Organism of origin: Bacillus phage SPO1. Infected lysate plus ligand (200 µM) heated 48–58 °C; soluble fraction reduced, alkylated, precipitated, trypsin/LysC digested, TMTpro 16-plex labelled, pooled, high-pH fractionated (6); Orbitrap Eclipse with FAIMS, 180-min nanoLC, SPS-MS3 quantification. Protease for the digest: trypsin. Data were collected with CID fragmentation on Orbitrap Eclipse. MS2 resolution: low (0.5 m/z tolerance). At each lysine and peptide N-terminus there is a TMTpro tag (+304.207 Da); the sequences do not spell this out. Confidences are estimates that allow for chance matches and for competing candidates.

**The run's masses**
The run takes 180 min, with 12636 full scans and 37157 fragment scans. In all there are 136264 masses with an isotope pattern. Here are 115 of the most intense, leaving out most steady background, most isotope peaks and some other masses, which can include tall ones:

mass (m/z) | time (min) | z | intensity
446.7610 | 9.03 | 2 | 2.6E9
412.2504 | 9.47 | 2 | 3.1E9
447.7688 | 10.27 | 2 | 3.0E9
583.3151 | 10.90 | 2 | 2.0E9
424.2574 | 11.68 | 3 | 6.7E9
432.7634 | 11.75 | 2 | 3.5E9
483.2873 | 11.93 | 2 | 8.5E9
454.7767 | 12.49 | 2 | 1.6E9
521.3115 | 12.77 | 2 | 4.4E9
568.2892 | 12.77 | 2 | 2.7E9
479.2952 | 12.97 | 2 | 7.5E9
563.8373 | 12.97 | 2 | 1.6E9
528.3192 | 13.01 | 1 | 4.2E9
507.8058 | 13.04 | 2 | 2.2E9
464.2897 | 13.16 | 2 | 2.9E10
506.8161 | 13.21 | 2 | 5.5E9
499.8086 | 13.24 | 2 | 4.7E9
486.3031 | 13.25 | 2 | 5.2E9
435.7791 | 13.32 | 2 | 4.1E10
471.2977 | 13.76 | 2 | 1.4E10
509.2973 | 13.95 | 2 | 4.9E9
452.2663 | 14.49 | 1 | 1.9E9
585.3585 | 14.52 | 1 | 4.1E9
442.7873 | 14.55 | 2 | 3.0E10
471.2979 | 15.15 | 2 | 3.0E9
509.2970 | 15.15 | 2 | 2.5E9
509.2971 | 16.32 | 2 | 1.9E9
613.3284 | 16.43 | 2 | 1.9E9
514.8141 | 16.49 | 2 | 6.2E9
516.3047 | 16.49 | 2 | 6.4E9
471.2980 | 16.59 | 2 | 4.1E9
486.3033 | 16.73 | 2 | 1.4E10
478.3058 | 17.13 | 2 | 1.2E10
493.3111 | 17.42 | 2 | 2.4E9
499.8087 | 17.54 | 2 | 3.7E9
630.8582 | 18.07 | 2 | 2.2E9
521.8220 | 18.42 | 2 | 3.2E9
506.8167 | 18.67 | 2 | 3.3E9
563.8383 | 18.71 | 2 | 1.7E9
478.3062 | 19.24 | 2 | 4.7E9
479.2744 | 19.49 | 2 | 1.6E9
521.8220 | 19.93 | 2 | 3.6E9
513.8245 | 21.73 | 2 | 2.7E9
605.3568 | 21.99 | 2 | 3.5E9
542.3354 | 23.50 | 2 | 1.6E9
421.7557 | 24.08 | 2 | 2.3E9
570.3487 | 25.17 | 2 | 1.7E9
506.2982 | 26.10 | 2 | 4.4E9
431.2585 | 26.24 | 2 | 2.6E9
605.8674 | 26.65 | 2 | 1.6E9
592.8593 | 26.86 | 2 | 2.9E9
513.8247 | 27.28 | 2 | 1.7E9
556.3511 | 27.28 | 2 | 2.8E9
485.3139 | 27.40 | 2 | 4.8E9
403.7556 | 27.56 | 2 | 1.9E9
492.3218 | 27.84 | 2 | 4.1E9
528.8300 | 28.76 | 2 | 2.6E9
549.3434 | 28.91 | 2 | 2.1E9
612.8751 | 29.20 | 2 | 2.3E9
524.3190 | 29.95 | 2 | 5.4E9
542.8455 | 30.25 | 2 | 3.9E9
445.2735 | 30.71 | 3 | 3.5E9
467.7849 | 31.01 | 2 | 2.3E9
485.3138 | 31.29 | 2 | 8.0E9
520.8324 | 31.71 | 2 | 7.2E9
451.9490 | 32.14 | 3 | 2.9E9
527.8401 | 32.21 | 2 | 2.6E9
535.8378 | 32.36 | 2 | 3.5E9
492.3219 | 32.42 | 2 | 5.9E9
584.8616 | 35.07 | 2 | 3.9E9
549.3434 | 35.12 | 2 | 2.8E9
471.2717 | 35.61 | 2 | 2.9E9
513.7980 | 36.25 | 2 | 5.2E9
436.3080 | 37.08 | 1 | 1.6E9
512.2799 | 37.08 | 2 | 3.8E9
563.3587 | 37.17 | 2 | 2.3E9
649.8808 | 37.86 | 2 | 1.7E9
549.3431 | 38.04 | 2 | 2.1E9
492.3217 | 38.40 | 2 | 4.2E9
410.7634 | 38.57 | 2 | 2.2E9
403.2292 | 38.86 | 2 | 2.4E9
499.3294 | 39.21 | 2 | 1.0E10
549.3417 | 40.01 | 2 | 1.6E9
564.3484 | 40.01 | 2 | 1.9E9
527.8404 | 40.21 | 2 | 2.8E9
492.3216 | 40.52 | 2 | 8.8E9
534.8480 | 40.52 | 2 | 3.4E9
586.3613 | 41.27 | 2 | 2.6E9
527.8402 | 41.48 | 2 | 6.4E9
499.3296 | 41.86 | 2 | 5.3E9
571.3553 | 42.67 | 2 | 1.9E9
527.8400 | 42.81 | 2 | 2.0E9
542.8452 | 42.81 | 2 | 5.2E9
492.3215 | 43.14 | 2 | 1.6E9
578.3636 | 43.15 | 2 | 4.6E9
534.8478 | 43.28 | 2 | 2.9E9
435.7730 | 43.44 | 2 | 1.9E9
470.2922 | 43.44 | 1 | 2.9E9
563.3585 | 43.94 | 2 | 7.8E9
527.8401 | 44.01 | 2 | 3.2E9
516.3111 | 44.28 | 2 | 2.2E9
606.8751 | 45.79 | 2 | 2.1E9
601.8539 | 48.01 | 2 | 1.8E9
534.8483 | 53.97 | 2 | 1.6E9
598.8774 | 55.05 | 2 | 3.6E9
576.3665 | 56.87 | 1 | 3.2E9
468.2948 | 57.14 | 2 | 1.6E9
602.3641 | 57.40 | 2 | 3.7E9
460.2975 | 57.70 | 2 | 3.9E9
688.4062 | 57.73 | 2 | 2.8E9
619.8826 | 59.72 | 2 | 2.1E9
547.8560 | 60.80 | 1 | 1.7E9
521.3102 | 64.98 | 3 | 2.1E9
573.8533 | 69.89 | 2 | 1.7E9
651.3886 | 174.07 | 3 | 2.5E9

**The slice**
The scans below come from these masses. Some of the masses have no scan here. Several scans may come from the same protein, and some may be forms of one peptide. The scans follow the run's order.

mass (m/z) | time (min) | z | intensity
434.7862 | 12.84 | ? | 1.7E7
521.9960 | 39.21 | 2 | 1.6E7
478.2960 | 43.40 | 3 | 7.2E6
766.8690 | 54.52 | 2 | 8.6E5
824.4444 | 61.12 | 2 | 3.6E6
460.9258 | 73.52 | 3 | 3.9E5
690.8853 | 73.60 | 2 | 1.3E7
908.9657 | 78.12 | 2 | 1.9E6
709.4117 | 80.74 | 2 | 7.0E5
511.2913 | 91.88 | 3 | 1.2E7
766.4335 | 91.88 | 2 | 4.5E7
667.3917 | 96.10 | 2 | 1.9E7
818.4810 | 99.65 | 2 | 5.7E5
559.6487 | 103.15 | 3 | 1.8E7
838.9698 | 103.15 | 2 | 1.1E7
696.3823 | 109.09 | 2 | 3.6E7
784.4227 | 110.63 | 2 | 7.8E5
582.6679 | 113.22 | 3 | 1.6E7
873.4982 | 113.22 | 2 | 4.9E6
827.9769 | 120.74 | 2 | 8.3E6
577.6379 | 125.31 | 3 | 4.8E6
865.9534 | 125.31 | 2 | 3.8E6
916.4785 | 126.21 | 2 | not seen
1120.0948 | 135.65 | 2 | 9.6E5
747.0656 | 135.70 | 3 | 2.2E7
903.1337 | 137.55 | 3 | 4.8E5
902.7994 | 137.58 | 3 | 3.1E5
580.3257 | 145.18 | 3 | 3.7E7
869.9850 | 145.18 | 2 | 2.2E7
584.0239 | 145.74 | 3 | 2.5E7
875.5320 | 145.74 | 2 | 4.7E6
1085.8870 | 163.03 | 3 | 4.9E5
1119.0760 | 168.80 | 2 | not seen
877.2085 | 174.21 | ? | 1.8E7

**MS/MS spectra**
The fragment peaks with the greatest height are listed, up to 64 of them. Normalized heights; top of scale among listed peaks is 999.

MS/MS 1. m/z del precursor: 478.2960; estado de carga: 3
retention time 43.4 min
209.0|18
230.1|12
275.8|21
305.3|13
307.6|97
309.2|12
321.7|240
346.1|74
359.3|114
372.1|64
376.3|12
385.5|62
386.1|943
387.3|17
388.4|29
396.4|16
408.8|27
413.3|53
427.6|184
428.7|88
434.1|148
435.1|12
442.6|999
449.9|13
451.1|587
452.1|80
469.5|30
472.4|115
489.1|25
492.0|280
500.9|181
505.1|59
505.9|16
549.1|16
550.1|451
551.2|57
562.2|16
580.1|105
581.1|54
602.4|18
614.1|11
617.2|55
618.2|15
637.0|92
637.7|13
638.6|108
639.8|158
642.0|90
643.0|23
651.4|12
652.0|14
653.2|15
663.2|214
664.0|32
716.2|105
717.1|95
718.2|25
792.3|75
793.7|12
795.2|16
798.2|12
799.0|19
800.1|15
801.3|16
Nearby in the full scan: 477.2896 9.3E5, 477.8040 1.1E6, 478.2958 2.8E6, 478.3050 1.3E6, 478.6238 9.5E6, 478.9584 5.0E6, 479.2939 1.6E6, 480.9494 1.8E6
First choice: AIQVHEK (confidence 95%)
What each peak is: 359.3 y3^2, 408.8 y4^2, 427.6 b5^2, 434.1 y1-17, 435.1 y1-17 13C, 451.1 y1, 452.1 y1 13C, 489.1 b2, 492.0 b6^2, 580.1 y2, 581.1 y2 13C, 617.2 b3, 618.2 b3 13C, 716.2 b4

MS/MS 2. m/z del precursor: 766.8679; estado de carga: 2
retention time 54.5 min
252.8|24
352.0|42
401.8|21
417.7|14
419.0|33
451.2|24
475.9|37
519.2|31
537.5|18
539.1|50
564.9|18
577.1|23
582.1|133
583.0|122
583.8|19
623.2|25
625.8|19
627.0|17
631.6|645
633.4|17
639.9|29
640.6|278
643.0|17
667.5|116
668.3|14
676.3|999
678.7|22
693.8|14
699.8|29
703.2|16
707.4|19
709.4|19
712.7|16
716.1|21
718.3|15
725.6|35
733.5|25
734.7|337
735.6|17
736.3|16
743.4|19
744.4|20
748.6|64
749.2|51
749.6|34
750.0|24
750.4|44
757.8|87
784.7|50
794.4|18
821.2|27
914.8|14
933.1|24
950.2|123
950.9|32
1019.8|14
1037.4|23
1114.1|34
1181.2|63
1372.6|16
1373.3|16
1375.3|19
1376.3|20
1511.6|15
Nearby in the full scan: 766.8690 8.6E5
First choice: NGGNM[Oxidation]GVSGSVAY (confidence 75%)
What each peak is: 252.8 y2, 352.0 y3, 419.0 b1, 475.9 b2, 757.8 precursor-18^2, 933.1 b7-17, 950.2 b7, 1037.4 b8, 1114.1 y12, 1181.2 b10

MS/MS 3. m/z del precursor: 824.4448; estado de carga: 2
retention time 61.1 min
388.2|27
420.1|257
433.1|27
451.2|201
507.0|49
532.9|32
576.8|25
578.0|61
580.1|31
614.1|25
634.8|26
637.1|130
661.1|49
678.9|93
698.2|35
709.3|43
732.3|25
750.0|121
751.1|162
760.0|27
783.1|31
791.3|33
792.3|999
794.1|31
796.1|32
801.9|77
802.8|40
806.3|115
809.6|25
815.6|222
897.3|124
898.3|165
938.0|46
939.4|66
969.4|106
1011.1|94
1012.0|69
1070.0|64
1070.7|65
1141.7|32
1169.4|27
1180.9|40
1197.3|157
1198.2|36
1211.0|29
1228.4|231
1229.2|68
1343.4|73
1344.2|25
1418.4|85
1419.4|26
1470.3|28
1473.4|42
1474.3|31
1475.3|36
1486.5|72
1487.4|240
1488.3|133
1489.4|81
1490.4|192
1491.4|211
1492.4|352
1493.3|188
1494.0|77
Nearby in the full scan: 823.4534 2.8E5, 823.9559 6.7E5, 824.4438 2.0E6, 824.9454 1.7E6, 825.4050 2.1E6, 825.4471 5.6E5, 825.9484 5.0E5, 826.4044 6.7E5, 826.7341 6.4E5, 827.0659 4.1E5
First choice: DSATAFNGEK (confidence 99%)
What each peak is: 420.1 b1, 433.1 y1-18, 451.2 y1, 507.0 b2, 578.0 b3, 580.1 y2, 637.1 y3, 661.1 b4-18, 678.9 b4, 750.0 b5, 751.1 y4, 897.3 b6, 898.3 y5, 969.4 y6, 1011.1 b7, 1012.0 b7 13C, 1169.4 a9, 1197.3 b9, 1198.2 b9 13C, 1228.4 y9

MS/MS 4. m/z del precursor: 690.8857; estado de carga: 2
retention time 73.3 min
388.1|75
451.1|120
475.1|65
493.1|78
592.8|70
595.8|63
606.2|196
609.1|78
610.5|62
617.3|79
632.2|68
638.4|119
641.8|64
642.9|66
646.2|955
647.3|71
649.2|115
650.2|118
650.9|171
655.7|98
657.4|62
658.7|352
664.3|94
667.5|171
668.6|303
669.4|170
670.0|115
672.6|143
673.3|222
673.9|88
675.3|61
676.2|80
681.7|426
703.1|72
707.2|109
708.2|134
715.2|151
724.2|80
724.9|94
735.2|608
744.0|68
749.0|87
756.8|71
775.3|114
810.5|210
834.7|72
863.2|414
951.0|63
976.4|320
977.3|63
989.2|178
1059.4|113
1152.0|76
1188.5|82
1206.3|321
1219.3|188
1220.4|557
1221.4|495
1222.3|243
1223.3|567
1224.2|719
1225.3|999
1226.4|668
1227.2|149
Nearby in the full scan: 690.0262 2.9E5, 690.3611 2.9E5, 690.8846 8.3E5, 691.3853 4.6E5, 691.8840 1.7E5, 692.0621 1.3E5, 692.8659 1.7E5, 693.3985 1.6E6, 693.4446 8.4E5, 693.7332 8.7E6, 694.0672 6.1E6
First choice: STLEQITER (confidence 99%)
Protein: Gp34.53 (34.53, B6V303)
What each peak is: 475.1 b2-18, 493.1 b2, 606.2 b3, 646.2 y5, 647.3 y5 13C, 681.7 precursor-18^2, 707.2 a4, 735.2 b4, 775.3 y6, 863.2 b5, 976.4 b6, 977.3 b6 13C, 989.2 y8, 1059.4 b7-18, 1188.5 b8-18

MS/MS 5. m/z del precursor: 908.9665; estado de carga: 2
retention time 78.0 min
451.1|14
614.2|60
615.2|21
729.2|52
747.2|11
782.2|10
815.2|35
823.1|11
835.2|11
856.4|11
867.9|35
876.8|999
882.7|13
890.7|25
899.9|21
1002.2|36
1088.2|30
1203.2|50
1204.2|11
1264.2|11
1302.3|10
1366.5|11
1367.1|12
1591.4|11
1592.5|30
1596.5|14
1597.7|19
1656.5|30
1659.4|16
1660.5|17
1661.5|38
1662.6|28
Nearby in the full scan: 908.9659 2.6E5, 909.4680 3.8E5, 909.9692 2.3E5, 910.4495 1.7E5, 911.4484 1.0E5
First choice: TM[Oxidation]YVSADDYK (confidence 70%)
Protein: Gp0.31 (0.31, B6V2X2), if the peptide is right
What each peak is: 451.1 y1, 614.2 y2, 615.2 y2 13C, 729.2 y3, 815.2 b4, 899.9 precursor-18^2, 1002.2 y6, 1088.2 b7, 1203.2 b8, 1204.2 b8 13C

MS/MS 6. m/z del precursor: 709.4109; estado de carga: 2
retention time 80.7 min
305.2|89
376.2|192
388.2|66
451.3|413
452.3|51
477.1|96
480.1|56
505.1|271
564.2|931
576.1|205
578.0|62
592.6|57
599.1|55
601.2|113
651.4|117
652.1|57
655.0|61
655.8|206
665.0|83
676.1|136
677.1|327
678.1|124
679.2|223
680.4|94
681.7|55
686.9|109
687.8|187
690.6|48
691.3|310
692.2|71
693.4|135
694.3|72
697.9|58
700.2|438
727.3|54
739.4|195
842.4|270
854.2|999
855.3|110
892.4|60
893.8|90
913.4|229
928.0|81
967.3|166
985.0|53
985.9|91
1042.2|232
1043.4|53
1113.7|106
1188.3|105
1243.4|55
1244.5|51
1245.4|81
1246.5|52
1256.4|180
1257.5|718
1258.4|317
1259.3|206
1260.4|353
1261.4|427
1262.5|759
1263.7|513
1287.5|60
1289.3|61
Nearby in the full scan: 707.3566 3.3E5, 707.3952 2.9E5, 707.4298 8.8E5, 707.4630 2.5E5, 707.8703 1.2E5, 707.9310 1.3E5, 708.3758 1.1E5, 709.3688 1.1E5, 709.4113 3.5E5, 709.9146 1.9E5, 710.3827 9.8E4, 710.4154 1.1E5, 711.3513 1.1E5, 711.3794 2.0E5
First choice: AEAYDLK (confidence 98%)
What each peak is: 376.2 b1, 451.3 y1, 452.3 y1 13C, 477.1 a2, 505.1 b2, 564.2 y2, 576.1 b3, 679.2 y3, 700.2 precursor-18^2, 739.4 b4, 842.4 y4, 854.2 b5, 855.3 b5 13C, 913.4 y5, 967.3 b6, 1042.2 y6, 1043.4 y6 13C

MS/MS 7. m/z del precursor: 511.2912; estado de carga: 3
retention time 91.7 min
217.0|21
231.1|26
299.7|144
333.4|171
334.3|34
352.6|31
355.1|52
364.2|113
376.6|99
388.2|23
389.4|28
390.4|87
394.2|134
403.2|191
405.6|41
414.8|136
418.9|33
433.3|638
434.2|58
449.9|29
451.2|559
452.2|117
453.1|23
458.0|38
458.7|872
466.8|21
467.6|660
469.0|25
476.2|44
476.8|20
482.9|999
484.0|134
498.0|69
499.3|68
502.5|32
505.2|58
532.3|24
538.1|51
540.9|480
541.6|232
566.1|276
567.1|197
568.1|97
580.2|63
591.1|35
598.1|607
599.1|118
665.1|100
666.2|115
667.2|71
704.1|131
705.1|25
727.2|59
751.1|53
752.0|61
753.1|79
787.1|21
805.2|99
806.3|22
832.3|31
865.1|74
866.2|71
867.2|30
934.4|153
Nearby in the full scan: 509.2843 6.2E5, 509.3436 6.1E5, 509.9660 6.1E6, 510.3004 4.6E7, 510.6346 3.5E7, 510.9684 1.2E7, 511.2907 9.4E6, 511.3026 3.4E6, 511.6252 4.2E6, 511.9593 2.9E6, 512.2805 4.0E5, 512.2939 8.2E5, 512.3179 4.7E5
First choice: NGDITEFK (confidence 95%)
Protein: Gp0.31 (0.31, B6V2X2)
What each peak is: 299.7 y2^2, 352.6 b4^2, 364.2 y3^2, 394.2 b5-18^2, 403.2 b5^2, 414.8 y4^2, 451.2 y1, 452.2 y1 13C, 458.0 b2-18, 458.7 b6-18^2, 467.6 b6^2, 476.2 b2, 540.9 b7^2, 580.2 y2-18, 591.1 b3, 598.1 y2, 599.1 y2 13C, 704.1 b4, 705.1 b4 13C, 727.2 y3, 805.2 b5, 806.3 b5 13C, 934.4 b6

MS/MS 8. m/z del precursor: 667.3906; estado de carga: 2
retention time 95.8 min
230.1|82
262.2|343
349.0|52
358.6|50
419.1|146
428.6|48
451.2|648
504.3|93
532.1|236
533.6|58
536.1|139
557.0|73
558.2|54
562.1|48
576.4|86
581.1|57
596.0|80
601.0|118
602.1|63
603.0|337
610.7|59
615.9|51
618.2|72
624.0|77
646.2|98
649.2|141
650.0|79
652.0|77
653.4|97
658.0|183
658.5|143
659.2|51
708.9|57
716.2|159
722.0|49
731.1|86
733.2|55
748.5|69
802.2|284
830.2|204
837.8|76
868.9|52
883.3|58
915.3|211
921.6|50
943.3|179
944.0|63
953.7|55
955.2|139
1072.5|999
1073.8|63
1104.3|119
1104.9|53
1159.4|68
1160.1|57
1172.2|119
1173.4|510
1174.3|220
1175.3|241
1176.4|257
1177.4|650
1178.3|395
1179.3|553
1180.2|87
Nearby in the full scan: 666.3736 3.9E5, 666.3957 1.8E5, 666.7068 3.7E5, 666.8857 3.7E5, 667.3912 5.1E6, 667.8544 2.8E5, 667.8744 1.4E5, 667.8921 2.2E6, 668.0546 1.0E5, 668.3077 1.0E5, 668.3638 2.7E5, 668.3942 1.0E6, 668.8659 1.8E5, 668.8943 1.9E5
First choice: NLALNIESR (confidence 99%)
What each peak is: 262.2 y2, 419.1 b1, 504.3 a2 or y4, 532.1 b2, 601.0 y5-17, 603.0 b3, 618.2 y5, 658.0 precursor-18^2, 716.2 b4, 731.1 y6, 802.2 y7, 830.2 b5, 915.3 y8, 943.3 b6, 1072.5 b7, 1159.4 b8

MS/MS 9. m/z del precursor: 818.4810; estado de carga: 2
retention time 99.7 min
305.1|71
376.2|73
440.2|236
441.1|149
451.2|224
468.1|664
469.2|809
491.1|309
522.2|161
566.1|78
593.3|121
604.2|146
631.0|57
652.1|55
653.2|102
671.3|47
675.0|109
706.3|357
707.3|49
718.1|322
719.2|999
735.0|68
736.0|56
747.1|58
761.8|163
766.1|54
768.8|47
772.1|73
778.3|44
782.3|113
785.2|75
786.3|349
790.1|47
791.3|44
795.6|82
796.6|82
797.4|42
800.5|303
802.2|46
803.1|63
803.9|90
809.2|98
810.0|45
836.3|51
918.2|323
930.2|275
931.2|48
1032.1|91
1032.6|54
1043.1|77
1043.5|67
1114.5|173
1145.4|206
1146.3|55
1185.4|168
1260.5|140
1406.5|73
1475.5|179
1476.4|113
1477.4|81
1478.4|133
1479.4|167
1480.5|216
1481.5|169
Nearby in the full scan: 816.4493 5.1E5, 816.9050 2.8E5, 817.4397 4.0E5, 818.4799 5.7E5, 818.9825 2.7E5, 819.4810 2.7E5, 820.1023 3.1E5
First choice: ADINPDLAAK (confidence 99%)
What each peak is: 376.2 b1, 451.2 y1, 491.1 b2, 522.2 y2, 593.3 y3, 604.2 b3, 706.3 y4, 707.3 y4 13C, 718.1 b4, 809.2 precursor-18^2, 918.2 y6, 930.2 b6, 931.2 b6 13C, 1043.5 b7, 1114.5 b8, 1145.4 y8, 1146.3 y8 13C, 1185.4 b9, 1260.5 y9

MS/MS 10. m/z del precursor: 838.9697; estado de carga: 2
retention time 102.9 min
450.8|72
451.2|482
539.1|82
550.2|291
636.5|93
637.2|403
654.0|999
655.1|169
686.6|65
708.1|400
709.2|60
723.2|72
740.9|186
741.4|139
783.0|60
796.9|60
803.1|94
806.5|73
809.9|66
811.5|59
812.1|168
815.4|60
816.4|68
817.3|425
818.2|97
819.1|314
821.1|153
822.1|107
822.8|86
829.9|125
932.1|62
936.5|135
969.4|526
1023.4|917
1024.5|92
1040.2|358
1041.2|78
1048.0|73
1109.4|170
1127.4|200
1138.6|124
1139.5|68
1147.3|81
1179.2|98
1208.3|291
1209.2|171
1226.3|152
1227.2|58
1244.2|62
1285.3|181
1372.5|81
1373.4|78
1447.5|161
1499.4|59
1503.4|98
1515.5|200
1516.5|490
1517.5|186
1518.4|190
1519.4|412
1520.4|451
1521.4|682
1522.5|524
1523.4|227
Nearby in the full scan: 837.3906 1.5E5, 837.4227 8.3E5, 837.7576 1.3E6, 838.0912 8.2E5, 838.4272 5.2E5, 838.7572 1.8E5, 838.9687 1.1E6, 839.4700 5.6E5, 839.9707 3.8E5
First choice: SFDSVEASVK (confidence 99%)
What each peak is: 451.2 y1, 539.1 b2, 550.2 y2, 637.2 y3, 654.0 b3, 655.1 b3 13C, 708.1 y4, 709.2 y4 13C, 723.2 b4-18, 829.9 precursor-18^2, 936.5 y6, 969.4 b6, 1023.4 y7, 1024.5 y7 13C, 1040.2 b7, 1041.2 b7 13C, 1109.4 b8-18, 1127.4 b8, 1138.6 y8, 1139.5 y8 13C, 1208.3 b9-18, 1209.2 b9-18 13C, 1226.3 b9, 1227.2 b9 13C, 1285.3 y9

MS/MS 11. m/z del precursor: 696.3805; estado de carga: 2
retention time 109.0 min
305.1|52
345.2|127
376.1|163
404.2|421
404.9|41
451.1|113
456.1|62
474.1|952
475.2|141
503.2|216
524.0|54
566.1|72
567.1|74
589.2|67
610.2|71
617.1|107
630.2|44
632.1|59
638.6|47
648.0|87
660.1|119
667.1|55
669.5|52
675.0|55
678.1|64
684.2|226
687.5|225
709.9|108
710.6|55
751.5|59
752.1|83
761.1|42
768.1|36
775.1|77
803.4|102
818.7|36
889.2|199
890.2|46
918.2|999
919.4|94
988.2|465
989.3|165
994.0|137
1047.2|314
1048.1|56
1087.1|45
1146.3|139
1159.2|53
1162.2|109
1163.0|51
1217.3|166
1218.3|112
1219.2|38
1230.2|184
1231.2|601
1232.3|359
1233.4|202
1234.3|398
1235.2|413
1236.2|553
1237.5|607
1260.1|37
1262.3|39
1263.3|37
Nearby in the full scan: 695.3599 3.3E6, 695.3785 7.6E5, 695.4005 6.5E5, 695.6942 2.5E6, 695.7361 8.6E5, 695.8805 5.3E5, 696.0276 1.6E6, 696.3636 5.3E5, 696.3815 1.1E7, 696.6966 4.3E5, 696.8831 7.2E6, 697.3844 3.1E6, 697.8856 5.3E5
First choice: VVNWDEVAR (confidence 99%)
What each peak is: 345.2 y3, 376.1 a1, 404.2 b1, 456.1 y4-18, 474.1 y4, 503.2 b2, 617.1 b3, 687.5 precursor-18^2, 775.1 y6, 803.4 b4, 889.2 y7, 918.2 b5, 919.4 b5 13C, 988.2 y8, 989.3 y8 13C, 1047.2 b6, 1048.1 b6 13C, 1146.3 b7, 1217.3 b8, 1218.3 b8 13C

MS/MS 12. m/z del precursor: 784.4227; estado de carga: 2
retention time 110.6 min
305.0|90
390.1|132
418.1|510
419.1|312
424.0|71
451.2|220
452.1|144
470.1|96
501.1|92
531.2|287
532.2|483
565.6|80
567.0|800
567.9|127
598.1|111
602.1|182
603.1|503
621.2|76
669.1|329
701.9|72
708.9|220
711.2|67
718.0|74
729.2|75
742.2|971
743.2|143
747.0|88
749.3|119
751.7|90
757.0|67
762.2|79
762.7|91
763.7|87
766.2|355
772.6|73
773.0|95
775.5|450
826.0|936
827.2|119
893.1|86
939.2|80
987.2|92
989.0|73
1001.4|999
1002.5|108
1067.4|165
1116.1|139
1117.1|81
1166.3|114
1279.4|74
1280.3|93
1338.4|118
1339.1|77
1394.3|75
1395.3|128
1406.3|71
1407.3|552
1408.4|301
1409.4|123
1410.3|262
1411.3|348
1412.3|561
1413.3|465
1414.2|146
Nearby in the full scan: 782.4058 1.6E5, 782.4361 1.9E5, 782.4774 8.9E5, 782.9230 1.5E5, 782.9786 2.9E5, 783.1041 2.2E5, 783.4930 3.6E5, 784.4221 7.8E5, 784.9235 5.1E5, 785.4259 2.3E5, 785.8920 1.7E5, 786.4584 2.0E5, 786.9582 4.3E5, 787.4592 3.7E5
First choice: FDGSDLQVINR (confidence 99%)
Protein: Gp34.53 (34.53, B6V303)
What each peak is: 424.0 a1, 501.1 y4, 567.0 b2, 567.9 b2 13C, 711.2 b4, 742.2 y6, 743.2 y6 13C, 775.5 precursor-18^2, 826.0 b5, 939.2 b6, 1001.4 y9, 1002.5 y9 13C, 1067.4 b7, 1166.3 b8, 1279.4 b9

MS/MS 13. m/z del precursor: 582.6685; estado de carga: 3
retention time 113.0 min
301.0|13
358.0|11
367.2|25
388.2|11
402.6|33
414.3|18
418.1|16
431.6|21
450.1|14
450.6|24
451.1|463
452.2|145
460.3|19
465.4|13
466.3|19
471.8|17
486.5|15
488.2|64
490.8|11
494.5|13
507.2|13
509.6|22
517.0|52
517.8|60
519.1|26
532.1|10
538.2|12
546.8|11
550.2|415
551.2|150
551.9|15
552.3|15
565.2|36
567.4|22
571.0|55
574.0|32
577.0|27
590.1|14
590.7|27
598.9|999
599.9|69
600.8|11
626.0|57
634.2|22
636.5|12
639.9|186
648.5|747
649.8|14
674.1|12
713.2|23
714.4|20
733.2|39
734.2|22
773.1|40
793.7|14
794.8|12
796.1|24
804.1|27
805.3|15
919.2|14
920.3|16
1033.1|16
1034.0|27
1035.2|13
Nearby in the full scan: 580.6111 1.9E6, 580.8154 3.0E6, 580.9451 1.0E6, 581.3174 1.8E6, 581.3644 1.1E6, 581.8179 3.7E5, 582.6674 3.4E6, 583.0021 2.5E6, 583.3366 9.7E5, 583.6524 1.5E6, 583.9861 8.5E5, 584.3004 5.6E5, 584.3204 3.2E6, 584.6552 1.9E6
First choice: ISEVADNYVK (confidence 99%)
What each peak is: 402.6 b5^2, 451.1 y1, 452.2 y1 13C, 517.0 b7^2, 550.2 y2, 551.2 y2 13C, 598.9 b8^2, 634.2 b3, 639.9 b9-17^2, 648.5 b9^2, 713.2 y3, 733.2 b4, 734.2 b4 13C

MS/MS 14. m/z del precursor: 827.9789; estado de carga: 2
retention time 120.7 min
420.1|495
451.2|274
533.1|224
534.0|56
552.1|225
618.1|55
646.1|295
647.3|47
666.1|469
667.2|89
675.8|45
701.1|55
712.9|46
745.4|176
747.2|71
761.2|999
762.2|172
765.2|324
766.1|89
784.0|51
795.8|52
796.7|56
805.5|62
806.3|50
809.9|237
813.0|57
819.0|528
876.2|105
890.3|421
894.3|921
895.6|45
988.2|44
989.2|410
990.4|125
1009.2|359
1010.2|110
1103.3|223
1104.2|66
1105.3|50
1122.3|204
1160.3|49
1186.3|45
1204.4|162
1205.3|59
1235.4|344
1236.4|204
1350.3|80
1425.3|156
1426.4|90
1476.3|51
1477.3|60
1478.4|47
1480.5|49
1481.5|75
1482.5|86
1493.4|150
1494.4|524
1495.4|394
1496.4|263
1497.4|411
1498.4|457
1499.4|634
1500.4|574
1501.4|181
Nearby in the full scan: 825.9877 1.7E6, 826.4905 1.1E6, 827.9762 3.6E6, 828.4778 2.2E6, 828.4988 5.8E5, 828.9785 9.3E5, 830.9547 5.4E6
First choice: DLLDEVNTK (confidence 99%)
Protein: Gp0.31 (0.31, B6V2X2)
What each peak is: 420.1 b1, 451.2 y1, 533.1 b2, 552.1 y2, 646.1 b3, 647.3 b3 13C, 666.1 y3, 667.2 y3 13C, 747.2 y4-18, 761.2 b4, 762.2 b4 13C, 765.2 y4, 766.1 y4 13C, 819.0 precursor-18^2, 876.2 y5-18, 890.3 b5, 894.3 y5, 989.2 b6, 990.4 b6 13C, 1009.2 y6, 1010.2 y6 13C, 1103.3 b7, 1122.3 y7, 1186.3 b8-18, 1204.4 b8, 1205.3 b8 13C, 1235.4 y8, 1236.4 y8 13C

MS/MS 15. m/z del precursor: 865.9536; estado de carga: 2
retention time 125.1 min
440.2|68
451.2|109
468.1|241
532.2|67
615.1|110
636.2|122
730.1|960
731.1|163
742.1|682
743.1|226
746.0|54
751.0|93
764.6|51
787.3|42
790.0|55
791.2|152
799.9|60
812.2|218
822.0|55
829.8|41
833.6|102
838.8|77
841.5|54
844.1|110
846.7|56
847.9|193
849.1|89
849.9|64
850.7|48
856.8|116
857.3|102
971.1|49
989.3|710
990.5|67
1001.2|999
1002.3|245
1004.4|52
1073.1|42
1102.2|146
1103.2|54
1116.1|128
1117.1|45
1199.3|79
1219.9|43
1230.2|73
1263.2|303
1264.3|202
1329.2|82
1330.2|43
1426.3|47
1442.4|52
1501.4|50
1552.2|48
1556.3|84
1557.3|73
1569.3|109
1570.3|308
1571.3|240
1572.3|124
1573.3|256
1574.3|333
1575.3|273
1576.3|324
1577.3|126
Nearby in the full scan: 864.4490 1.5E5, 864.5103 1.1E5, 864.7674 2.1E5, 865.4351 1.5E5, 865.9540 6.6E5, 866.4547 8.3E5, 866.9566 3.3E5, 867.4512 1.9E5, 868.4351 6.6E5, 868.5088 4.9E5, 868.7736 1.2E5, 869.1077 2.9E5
Against scan 12, the neutral mass is about 163.06 Da heavier. The peaks in common include that scan's y6 and y9. Shifted by that mass: that scan's b2 to 730.1 (b3 here), b5 to 989.3 (b6 here), b6 to 1102.2 (b7 here), b7 to 1230.2 (b8 here), b8 to 1329.2 (b9 here).
First choice: YFDGSDLQVINR (confidence 99%)
Protein: Gp34.53 (34.53, B6V303)
What each peak is: 468.1 b1, 615.1 b2, 730.1 b3, 731.1 b3 13C, 742.1 y6, 743.1 y6 13C, 787.3 b4, 856.8 precursor-18^2, 971.1 b6-18, 989.3 b6, 1001.2 y9, 1002.3 y9 13C, 1102.2 b7, 1103.2 b7 13C, 1116.1 y10, 1117.1 y10 13C, 1230.2 b8, 1263.2 y11, 1264.3 y11 13C, 1329.2 b9, 1330.2 b9 13C, 1442.4 b10, 1556.3 b11, 1557.3 b11 13C

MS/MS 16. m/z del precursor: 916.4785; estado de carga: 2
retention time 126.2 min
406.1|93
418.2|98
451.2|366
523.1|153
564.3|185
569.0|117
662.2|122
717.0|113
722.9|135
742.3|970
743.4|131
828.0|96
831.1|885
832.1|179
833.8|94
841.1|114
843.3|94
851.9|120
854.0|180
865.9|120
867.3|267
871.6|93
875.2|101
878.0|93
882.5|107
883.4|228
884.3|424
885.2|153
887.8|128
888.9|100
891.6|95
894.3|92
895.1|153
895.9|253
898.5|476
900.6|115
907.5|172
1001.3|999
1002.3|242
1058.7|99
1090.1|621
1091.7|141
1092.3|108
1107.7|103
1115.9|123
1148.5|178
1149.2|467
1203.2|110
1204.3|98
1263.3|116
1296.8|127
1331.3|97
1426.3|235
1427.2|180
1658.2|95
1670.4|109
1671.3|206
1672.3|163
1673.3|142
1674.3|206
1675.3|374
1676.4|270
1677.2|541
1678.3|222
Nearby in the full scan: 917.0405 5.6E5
Compared with scan 15, this peptide measures about 101.05 Da heavier. The peaks in common include that scan's y6, y9 and y11. Moved by the same mass: scan 15's b1 to 569.0 (b2 here), b3 to 831.1 (b4 here), b6 to 1090.1 (b7 here), b7 to 1203.2 (b8 here), b8 to 1331.3 (b9 here).
First choice: TYFDGSDLQVINR (confidence 98%)
Protein: Gp34.53 (34.53, B6V303)
What each peak is: 406.1 b1, 569.0 b2, 742.3 y6, 743.4 y6 13C, 831.1 b4, 832.1 b4 13C, 907.5 precursor-18^2, 1001.3 y9, 1002.3 y9 13C, 1090.1 b7, 1203.2 b8, 1204.3 b8 13C, 1263.3 y11, 1331.3 b9, 1426.3 y12, 1427.2 y12 13C

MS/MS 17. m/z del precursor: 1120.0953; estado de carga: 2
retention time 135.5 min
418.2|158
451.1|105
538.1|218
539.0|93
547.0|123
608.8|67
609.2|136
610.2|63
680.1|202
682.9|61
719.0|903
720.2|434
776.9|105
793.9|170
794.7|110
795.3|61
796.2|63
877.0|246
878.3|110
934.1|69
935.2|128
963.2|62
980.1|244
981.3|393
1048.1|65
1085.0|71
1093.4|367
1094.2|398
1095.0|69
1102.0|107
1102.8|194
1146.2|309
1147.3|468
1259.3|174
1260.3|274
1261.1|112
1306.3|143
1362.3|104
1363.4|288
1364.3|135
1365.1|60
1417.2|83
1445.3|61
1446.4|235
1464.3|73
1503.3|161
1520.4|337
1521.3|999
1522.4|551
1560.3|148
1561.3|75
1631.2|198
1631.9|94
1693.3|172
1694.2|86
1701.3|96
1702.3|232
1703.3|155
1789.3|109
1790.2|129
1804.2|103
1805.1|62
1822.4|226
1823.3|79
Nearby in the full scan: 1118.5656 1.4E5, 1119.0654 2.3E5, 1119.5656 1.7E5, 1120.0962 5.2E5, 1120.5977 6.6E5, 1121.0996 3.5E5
First choice: IEGDGTGPDIWNAASK (confidence 99%)
What each peak is: 418.2 b1, 451.1 y1, 538.1 y2, 539.0 y2 13C, 547.0 b2, 609.2 y3, 610.2 y3 13C, 680.1 y4, 719.0 b4, 720.2 b4 13C, 877.0 b6, 934.1 b7, 963.2 y6-17, 980.1 y6, 1093.4 y7, 1146.2 b9, 1259.3 b10, 1362.3 y10, 1446.4 y11-17, 1520.4 y12

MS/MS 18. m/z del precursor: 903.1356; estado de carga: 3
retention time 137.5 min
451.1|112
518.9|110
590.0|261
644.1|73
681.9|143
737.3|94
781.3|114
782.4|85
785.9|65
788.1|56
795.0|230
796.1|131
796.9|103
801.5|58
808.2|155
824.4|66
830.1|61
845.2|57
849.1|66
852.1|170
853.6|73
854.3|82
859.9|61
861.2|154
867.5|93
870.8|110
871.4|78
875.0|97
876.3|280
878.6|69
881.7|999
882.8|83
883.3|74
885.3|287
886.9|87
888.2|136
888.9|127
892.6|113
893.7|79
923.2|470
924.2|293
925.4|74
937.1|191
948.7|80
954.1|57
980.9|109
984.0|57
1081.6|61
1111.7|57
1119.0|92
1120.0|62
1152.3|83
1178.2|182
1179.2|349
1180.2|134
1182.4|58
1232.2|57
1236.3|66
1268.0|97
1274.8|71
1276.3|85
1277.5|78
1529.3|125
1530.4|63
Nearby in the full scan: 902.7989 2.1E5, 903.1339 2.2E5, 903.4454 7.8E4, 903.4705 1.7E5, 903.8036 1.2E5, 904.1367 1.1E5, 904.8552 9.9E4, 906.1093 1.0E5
First choice: VDYIQPVDM[Oxidation]FPQTAHVEAVAR selected as M+1 (confidence 99%)
What each peak is: 518.9 b2, 590.0 y11^2, 644.1 y6, 681.9 b3, 781.3 y7, 795.0 b4, 796.1 b4 13C, 852.1 y8, 892.6 y16^2, 923.2 b5, 924.2 b5 13C, 954.1 b14-18^2, 1152.3 y20^2, 1178.2 y11

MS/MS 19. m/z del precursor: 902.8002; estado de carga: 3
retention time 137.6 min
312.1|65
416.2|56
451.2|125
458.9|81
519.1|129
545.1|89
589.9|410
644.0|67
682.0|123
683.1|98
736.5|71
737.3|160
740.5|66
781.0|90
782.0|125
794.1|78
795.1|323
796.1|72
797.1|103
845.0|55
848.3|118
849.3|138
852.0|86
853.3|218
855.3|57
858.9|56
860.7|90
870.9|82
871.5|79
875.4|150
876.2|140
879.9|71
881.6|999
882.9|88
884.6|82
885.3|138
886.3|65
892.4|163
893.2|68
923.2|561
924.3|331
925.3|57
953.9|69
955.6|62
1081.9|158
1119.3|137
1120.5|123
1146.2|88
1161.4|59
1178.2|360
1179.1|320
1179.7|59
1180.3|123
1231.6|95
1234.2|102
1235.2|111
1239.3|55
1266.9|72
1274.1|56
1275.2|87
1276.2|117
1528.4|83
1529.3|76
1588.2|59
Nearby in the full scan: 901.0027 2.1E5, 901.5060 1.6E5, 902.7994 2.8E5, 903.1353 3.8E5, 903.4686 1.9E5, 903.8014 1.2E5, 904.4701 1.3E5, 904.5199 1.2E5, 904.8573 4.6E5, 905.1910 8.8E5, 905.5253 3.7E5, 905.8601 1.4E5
First choice: VDYIQPVDM[Oxidation]FPQTAHVEAVAR (confidence 99%)
What each peak is: 519.1 b2, 545.1 y5, 589.9 y11^2, 644.0 y6, 682.0 b3, 736.5 y13^2, 781.0 y7, 794.1 y14^2, 795.1 b4, 796.1 b4 13C, 852.0 y8, 892.4 y16^2, 923.2 b5, 924.3 b5 13C, 1081.9 b16^2, 1119.3 b7, 1120.5 b7 13C, 1146.2 b17^2, 1161.4 y11-17, 1178.2 y11, 1179.1 y11 13C, 1528.4 b10, 1529.3 b10 13C

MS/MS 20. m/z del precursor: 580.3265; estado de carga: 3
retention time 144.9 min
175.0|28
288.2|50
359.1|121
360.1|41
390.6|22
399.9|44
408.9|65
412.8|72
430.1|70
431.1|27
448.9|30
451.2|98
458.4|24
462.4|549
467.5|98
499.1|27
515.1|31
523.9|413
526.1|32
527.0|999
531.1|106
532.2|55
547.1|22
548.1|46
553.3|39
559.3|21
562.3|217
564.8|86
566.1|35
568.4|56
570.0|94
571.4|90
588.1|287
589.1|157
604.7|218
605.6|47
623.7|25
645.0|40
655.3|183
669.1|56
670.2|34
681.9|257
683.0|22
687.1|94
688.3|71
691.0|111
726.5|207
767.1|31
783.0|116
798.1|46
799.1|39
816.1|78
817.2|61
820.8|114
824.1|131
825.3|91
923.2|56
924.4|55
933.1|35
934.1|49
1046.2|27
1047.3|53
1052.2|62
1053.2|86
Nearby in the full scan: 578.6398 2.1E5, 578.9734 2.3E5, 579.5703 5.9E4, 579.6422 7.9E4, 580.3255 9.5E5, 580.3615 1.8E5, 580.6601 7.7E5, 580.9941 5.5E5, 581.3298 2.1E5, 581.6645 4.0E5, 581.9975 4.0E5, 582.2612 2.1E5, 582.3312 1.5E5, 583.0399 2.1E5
First choice: LADYGVEVGTAALR (confidence 99%)
What each peak is: 175.0 y1, 288.2 y2, 359.1 y3, 360.1 y3 13C, 430.1 y4, 431.1 y4 13C, 462.4 b6^2, 527.0 b7^2, 531.1 y5, 568.4 y11^2, 570.0 y6-18, 588.1 y6, 604.7 b9^2, 655.3 b10^2, 681.9 b11-18^2, 687.1 y7, 691.0 b11^2, 726.5 b12^2, 767.1 b4, 783.0 b13^2, 816.1 y8, 824.1 b5, 923.2 b6

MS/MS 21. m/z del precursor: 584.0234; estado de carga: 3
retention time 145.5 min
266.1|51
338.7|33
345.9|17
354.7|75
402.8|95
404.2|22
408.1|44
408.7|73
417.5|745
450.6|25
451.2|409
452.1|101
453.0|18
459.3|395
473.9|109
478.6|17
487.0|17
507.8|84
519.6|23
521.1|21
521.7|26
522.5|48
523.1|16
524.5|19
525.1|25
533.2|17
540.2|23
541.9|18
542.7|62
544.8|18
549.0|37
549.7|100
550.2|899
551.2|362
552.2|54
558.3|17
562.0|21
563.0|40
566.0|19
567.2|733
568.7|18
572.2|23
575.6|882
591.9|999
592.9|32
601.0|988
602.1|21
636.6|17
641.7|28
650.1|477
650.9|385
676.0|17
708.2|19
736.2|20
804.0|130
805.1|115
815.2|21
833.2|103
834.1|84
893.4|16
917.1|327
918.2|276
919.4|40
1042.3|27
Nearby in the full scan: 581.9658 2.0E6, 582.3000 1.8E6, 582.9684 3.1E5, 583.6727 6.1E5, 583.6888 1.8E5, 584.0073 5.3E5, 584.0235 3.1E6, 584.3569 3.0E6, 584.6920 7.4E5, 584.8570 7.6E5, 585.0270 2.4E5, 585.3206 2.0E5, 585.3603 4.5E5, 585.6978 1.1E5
First choice: EELQLPSVVK (confidence 99%)
Protein: Gp34.53 (34.53, B6V303)
What each peak is: 402.8 b4^2, 417.5 y5^2, 451.2 y1, 452.1 y1 13C, 459.3 b5^2, 473.9 y6^2, 507.8 b6^2, 550.2 y2, 563.0 b2, 601.0 b8^2, 650.1 b9^2, 736.2 y4, 804.0 b4, 815.2 y5-18, 833.2 y5, 917.1 b5

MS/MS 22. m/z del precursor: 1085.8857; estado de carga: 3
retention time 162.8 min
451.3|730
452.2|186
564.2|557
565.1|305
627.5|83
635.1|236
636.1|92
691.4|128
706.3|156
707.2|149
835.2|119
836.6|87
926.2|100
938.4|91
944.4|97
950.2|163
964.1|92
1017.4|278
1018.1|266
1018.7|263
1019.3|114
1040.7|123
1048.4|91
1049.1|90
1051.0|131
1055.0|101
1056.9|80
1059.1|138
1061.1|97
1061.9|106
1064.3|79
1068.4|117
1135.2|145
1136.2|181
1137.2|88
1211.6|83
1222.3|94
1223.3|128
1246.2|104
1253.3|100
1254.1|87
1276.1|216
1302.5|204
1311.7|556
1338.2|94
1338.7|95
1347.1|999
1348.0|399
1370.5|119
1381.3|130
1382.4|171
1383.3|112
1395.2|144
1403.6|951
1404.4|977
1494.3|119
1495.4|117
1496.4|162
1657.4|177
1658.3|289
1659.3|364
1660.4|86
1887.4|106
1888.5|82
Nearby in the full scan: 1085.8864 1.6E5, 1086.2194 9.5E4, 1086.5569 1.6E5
First choice: LQM[Oxidation]QGM[Oxidation]NLELYTQFSGQDEAALK (confidence 99%)
What each peak is: 451.3 y1, 452.2 y1 13C, 564.2 y2, 635.1 y3, 636.1 y3 13C, 706.3 y4, 835.2 y5, 950.2 y6, 1017.4 b14^2, 1059.1 y16^2, 1061.1 b15^2, 1135.2 y8, 1222.3 y9, 1347.1 b21^2 or y21-17^2, 1381.3 b9, 1403.6 b22^2, 1657.4 b11

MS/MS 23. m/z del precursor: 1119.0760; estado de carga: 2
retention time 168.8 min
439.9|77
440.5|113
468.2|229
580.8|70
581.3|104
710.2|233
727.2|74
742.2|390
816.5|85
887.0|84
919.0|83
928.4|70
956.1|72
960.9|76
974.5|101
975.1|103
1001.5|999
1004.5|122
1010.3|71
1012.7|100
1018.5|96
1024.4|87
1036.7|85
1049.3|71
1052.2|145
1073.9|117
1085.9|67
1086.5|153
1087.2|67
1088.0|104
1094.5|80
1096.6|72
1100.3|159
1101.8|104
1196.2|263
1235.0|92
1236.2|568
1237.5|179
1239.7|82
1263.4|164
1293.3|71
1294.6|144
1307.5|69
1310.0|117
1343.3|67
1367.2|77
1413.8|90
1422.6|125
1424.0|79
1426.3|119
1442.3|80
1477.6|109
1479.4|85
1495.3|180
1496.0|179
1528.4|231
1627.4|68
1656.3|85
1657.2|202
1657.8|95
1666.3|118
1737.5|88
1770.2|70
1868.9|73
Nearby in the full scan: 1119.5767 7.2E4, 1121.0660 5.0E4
Against scan 16, the neutral mass is about 405.19 Da heavier. Shared peaks include that scan's y6, y9, y11 and y12. Moved by the same mass: that scan's b2 to 974.5 (b5 here), b4 to 1236.2 (b7 here), b7 to 1495.3 (b10 here).
First choice: YIETYFDGSDLQVINR (confidence 70%)
Protein: Gp34.53 (34.53, B6V303), if the peptide is right
What each peak is: 439.9 a1, 468.2 b1, 581.3 b2, 710.2 b3, 742.2 y6, 956.1 b5-18, 974.5 b5, 1001.5 y9, 1236.2 b7, 1263.4 y11, 1293.3 b8, 1426.3 y12, 1477.6 b10-18, 1495.3 b10

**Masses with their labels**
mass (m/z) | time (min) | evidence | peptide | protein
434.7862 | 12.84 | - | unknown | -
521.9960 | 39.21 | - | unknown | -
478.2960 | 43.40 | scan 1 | AIQVHEK | -
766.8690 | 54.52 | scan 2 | NGGNM[Oxidation]GVSGSVAY (uncertain) | -
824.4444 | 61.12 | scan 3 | DSATAFNGEK | -
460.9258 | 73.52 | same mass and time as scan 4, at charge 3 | STLEQITER | Gp34.53 (B6V303)
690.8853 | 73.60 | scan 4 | STLEQITER | Gp34.53 (B6V303)
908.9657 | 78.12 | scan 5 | TM[Oxidation]YVSADDYK (uncertain) | Gp0.31 (B6V2X2), if the peptide is right
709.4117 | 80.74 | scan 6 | AEAYDLK | -
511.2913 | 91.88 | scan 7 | NGDITEFK | Gp0.31 (B6V2X2)
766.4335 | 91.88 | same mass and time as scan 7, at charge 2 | NGDITEFK | Gp0.31 (B6V2X2)
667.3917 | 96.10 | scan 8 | NLALNIESR | -
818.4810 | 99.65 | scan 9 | ADINPDLAAK | -
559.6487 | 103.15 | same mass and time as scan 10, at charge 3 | SFDSVEASVK | -
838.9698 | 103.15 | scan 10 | SFDSVEASVK | -
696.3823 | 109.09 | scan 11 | VVNWDEVAR | -
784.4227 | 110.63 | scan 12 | FDGSDLQVINR | Gp34.53 (B6V303)
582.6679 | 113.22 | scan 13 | ISEVADNYVK | -
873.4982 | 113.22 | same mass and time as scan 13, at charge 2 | ISEVADNYVK | -
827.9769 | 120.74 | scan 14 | DLLDEVNTK | Gp0.31 (B6V2X2)
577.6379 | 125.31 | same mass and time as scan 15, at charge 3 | YFDGSDLQVINR | Gp34.53 (B6V303)
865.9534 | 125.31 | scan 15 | YFDGSDLQVINR | Gp34.53 (B6V303)
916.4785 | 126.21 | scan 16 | TYFDGSDLQVINR | Gp34.53 (B6V303)
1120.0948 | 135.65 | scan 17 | IEGDGTGPDIWNAASK | -
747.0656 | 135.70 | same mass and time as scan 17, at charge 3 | IEGDGTGPDIWNAASK | -
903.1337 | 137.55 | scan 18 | VDYIQPVDM[Oxidation]FPQTAHVEAVAR selected as M+1 | -
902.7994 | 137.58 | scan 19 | VDYIQPVDM[Oxidation]FPQTAHVEAVAR | -
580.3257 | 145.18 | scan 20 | LADYGVEVGTAALR | -
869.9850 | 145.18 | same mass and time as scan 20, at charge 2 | LADYGVEVGTAALR | -
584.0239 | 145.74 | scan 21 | EELQLPSVVK | Gp34.53 (B6V303)
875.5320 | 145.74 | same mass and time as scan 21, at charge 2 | EELQLPSVVK | Gp34.53 (B6V303)
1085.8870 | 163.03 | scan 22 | LQM[Oxidation]QGM[Oxidation]NLELYTQFSGQDEAALK | -
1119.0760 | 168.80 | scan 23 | YIETYFDGSDLQVINR (uncertain) | Gp34.53 (B6V303), if the peptide is right
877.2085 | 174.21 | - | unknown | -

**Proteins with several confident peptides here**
- Scans 4, 12, 15, 16 and 21: 5 peptides of Gp34.53 (34.53, B6V303). These scans cover residues 41-53, 83-91 and 171-180 of its 188 residues. Scan 23 may belong here too.
- Scans 7 and 14: 2 peptides of Gp0.31 (0.31, B6V2X2). These scans cover residues 26-34 and 63-70 of its 100 residues. Scan 5 may belong here too.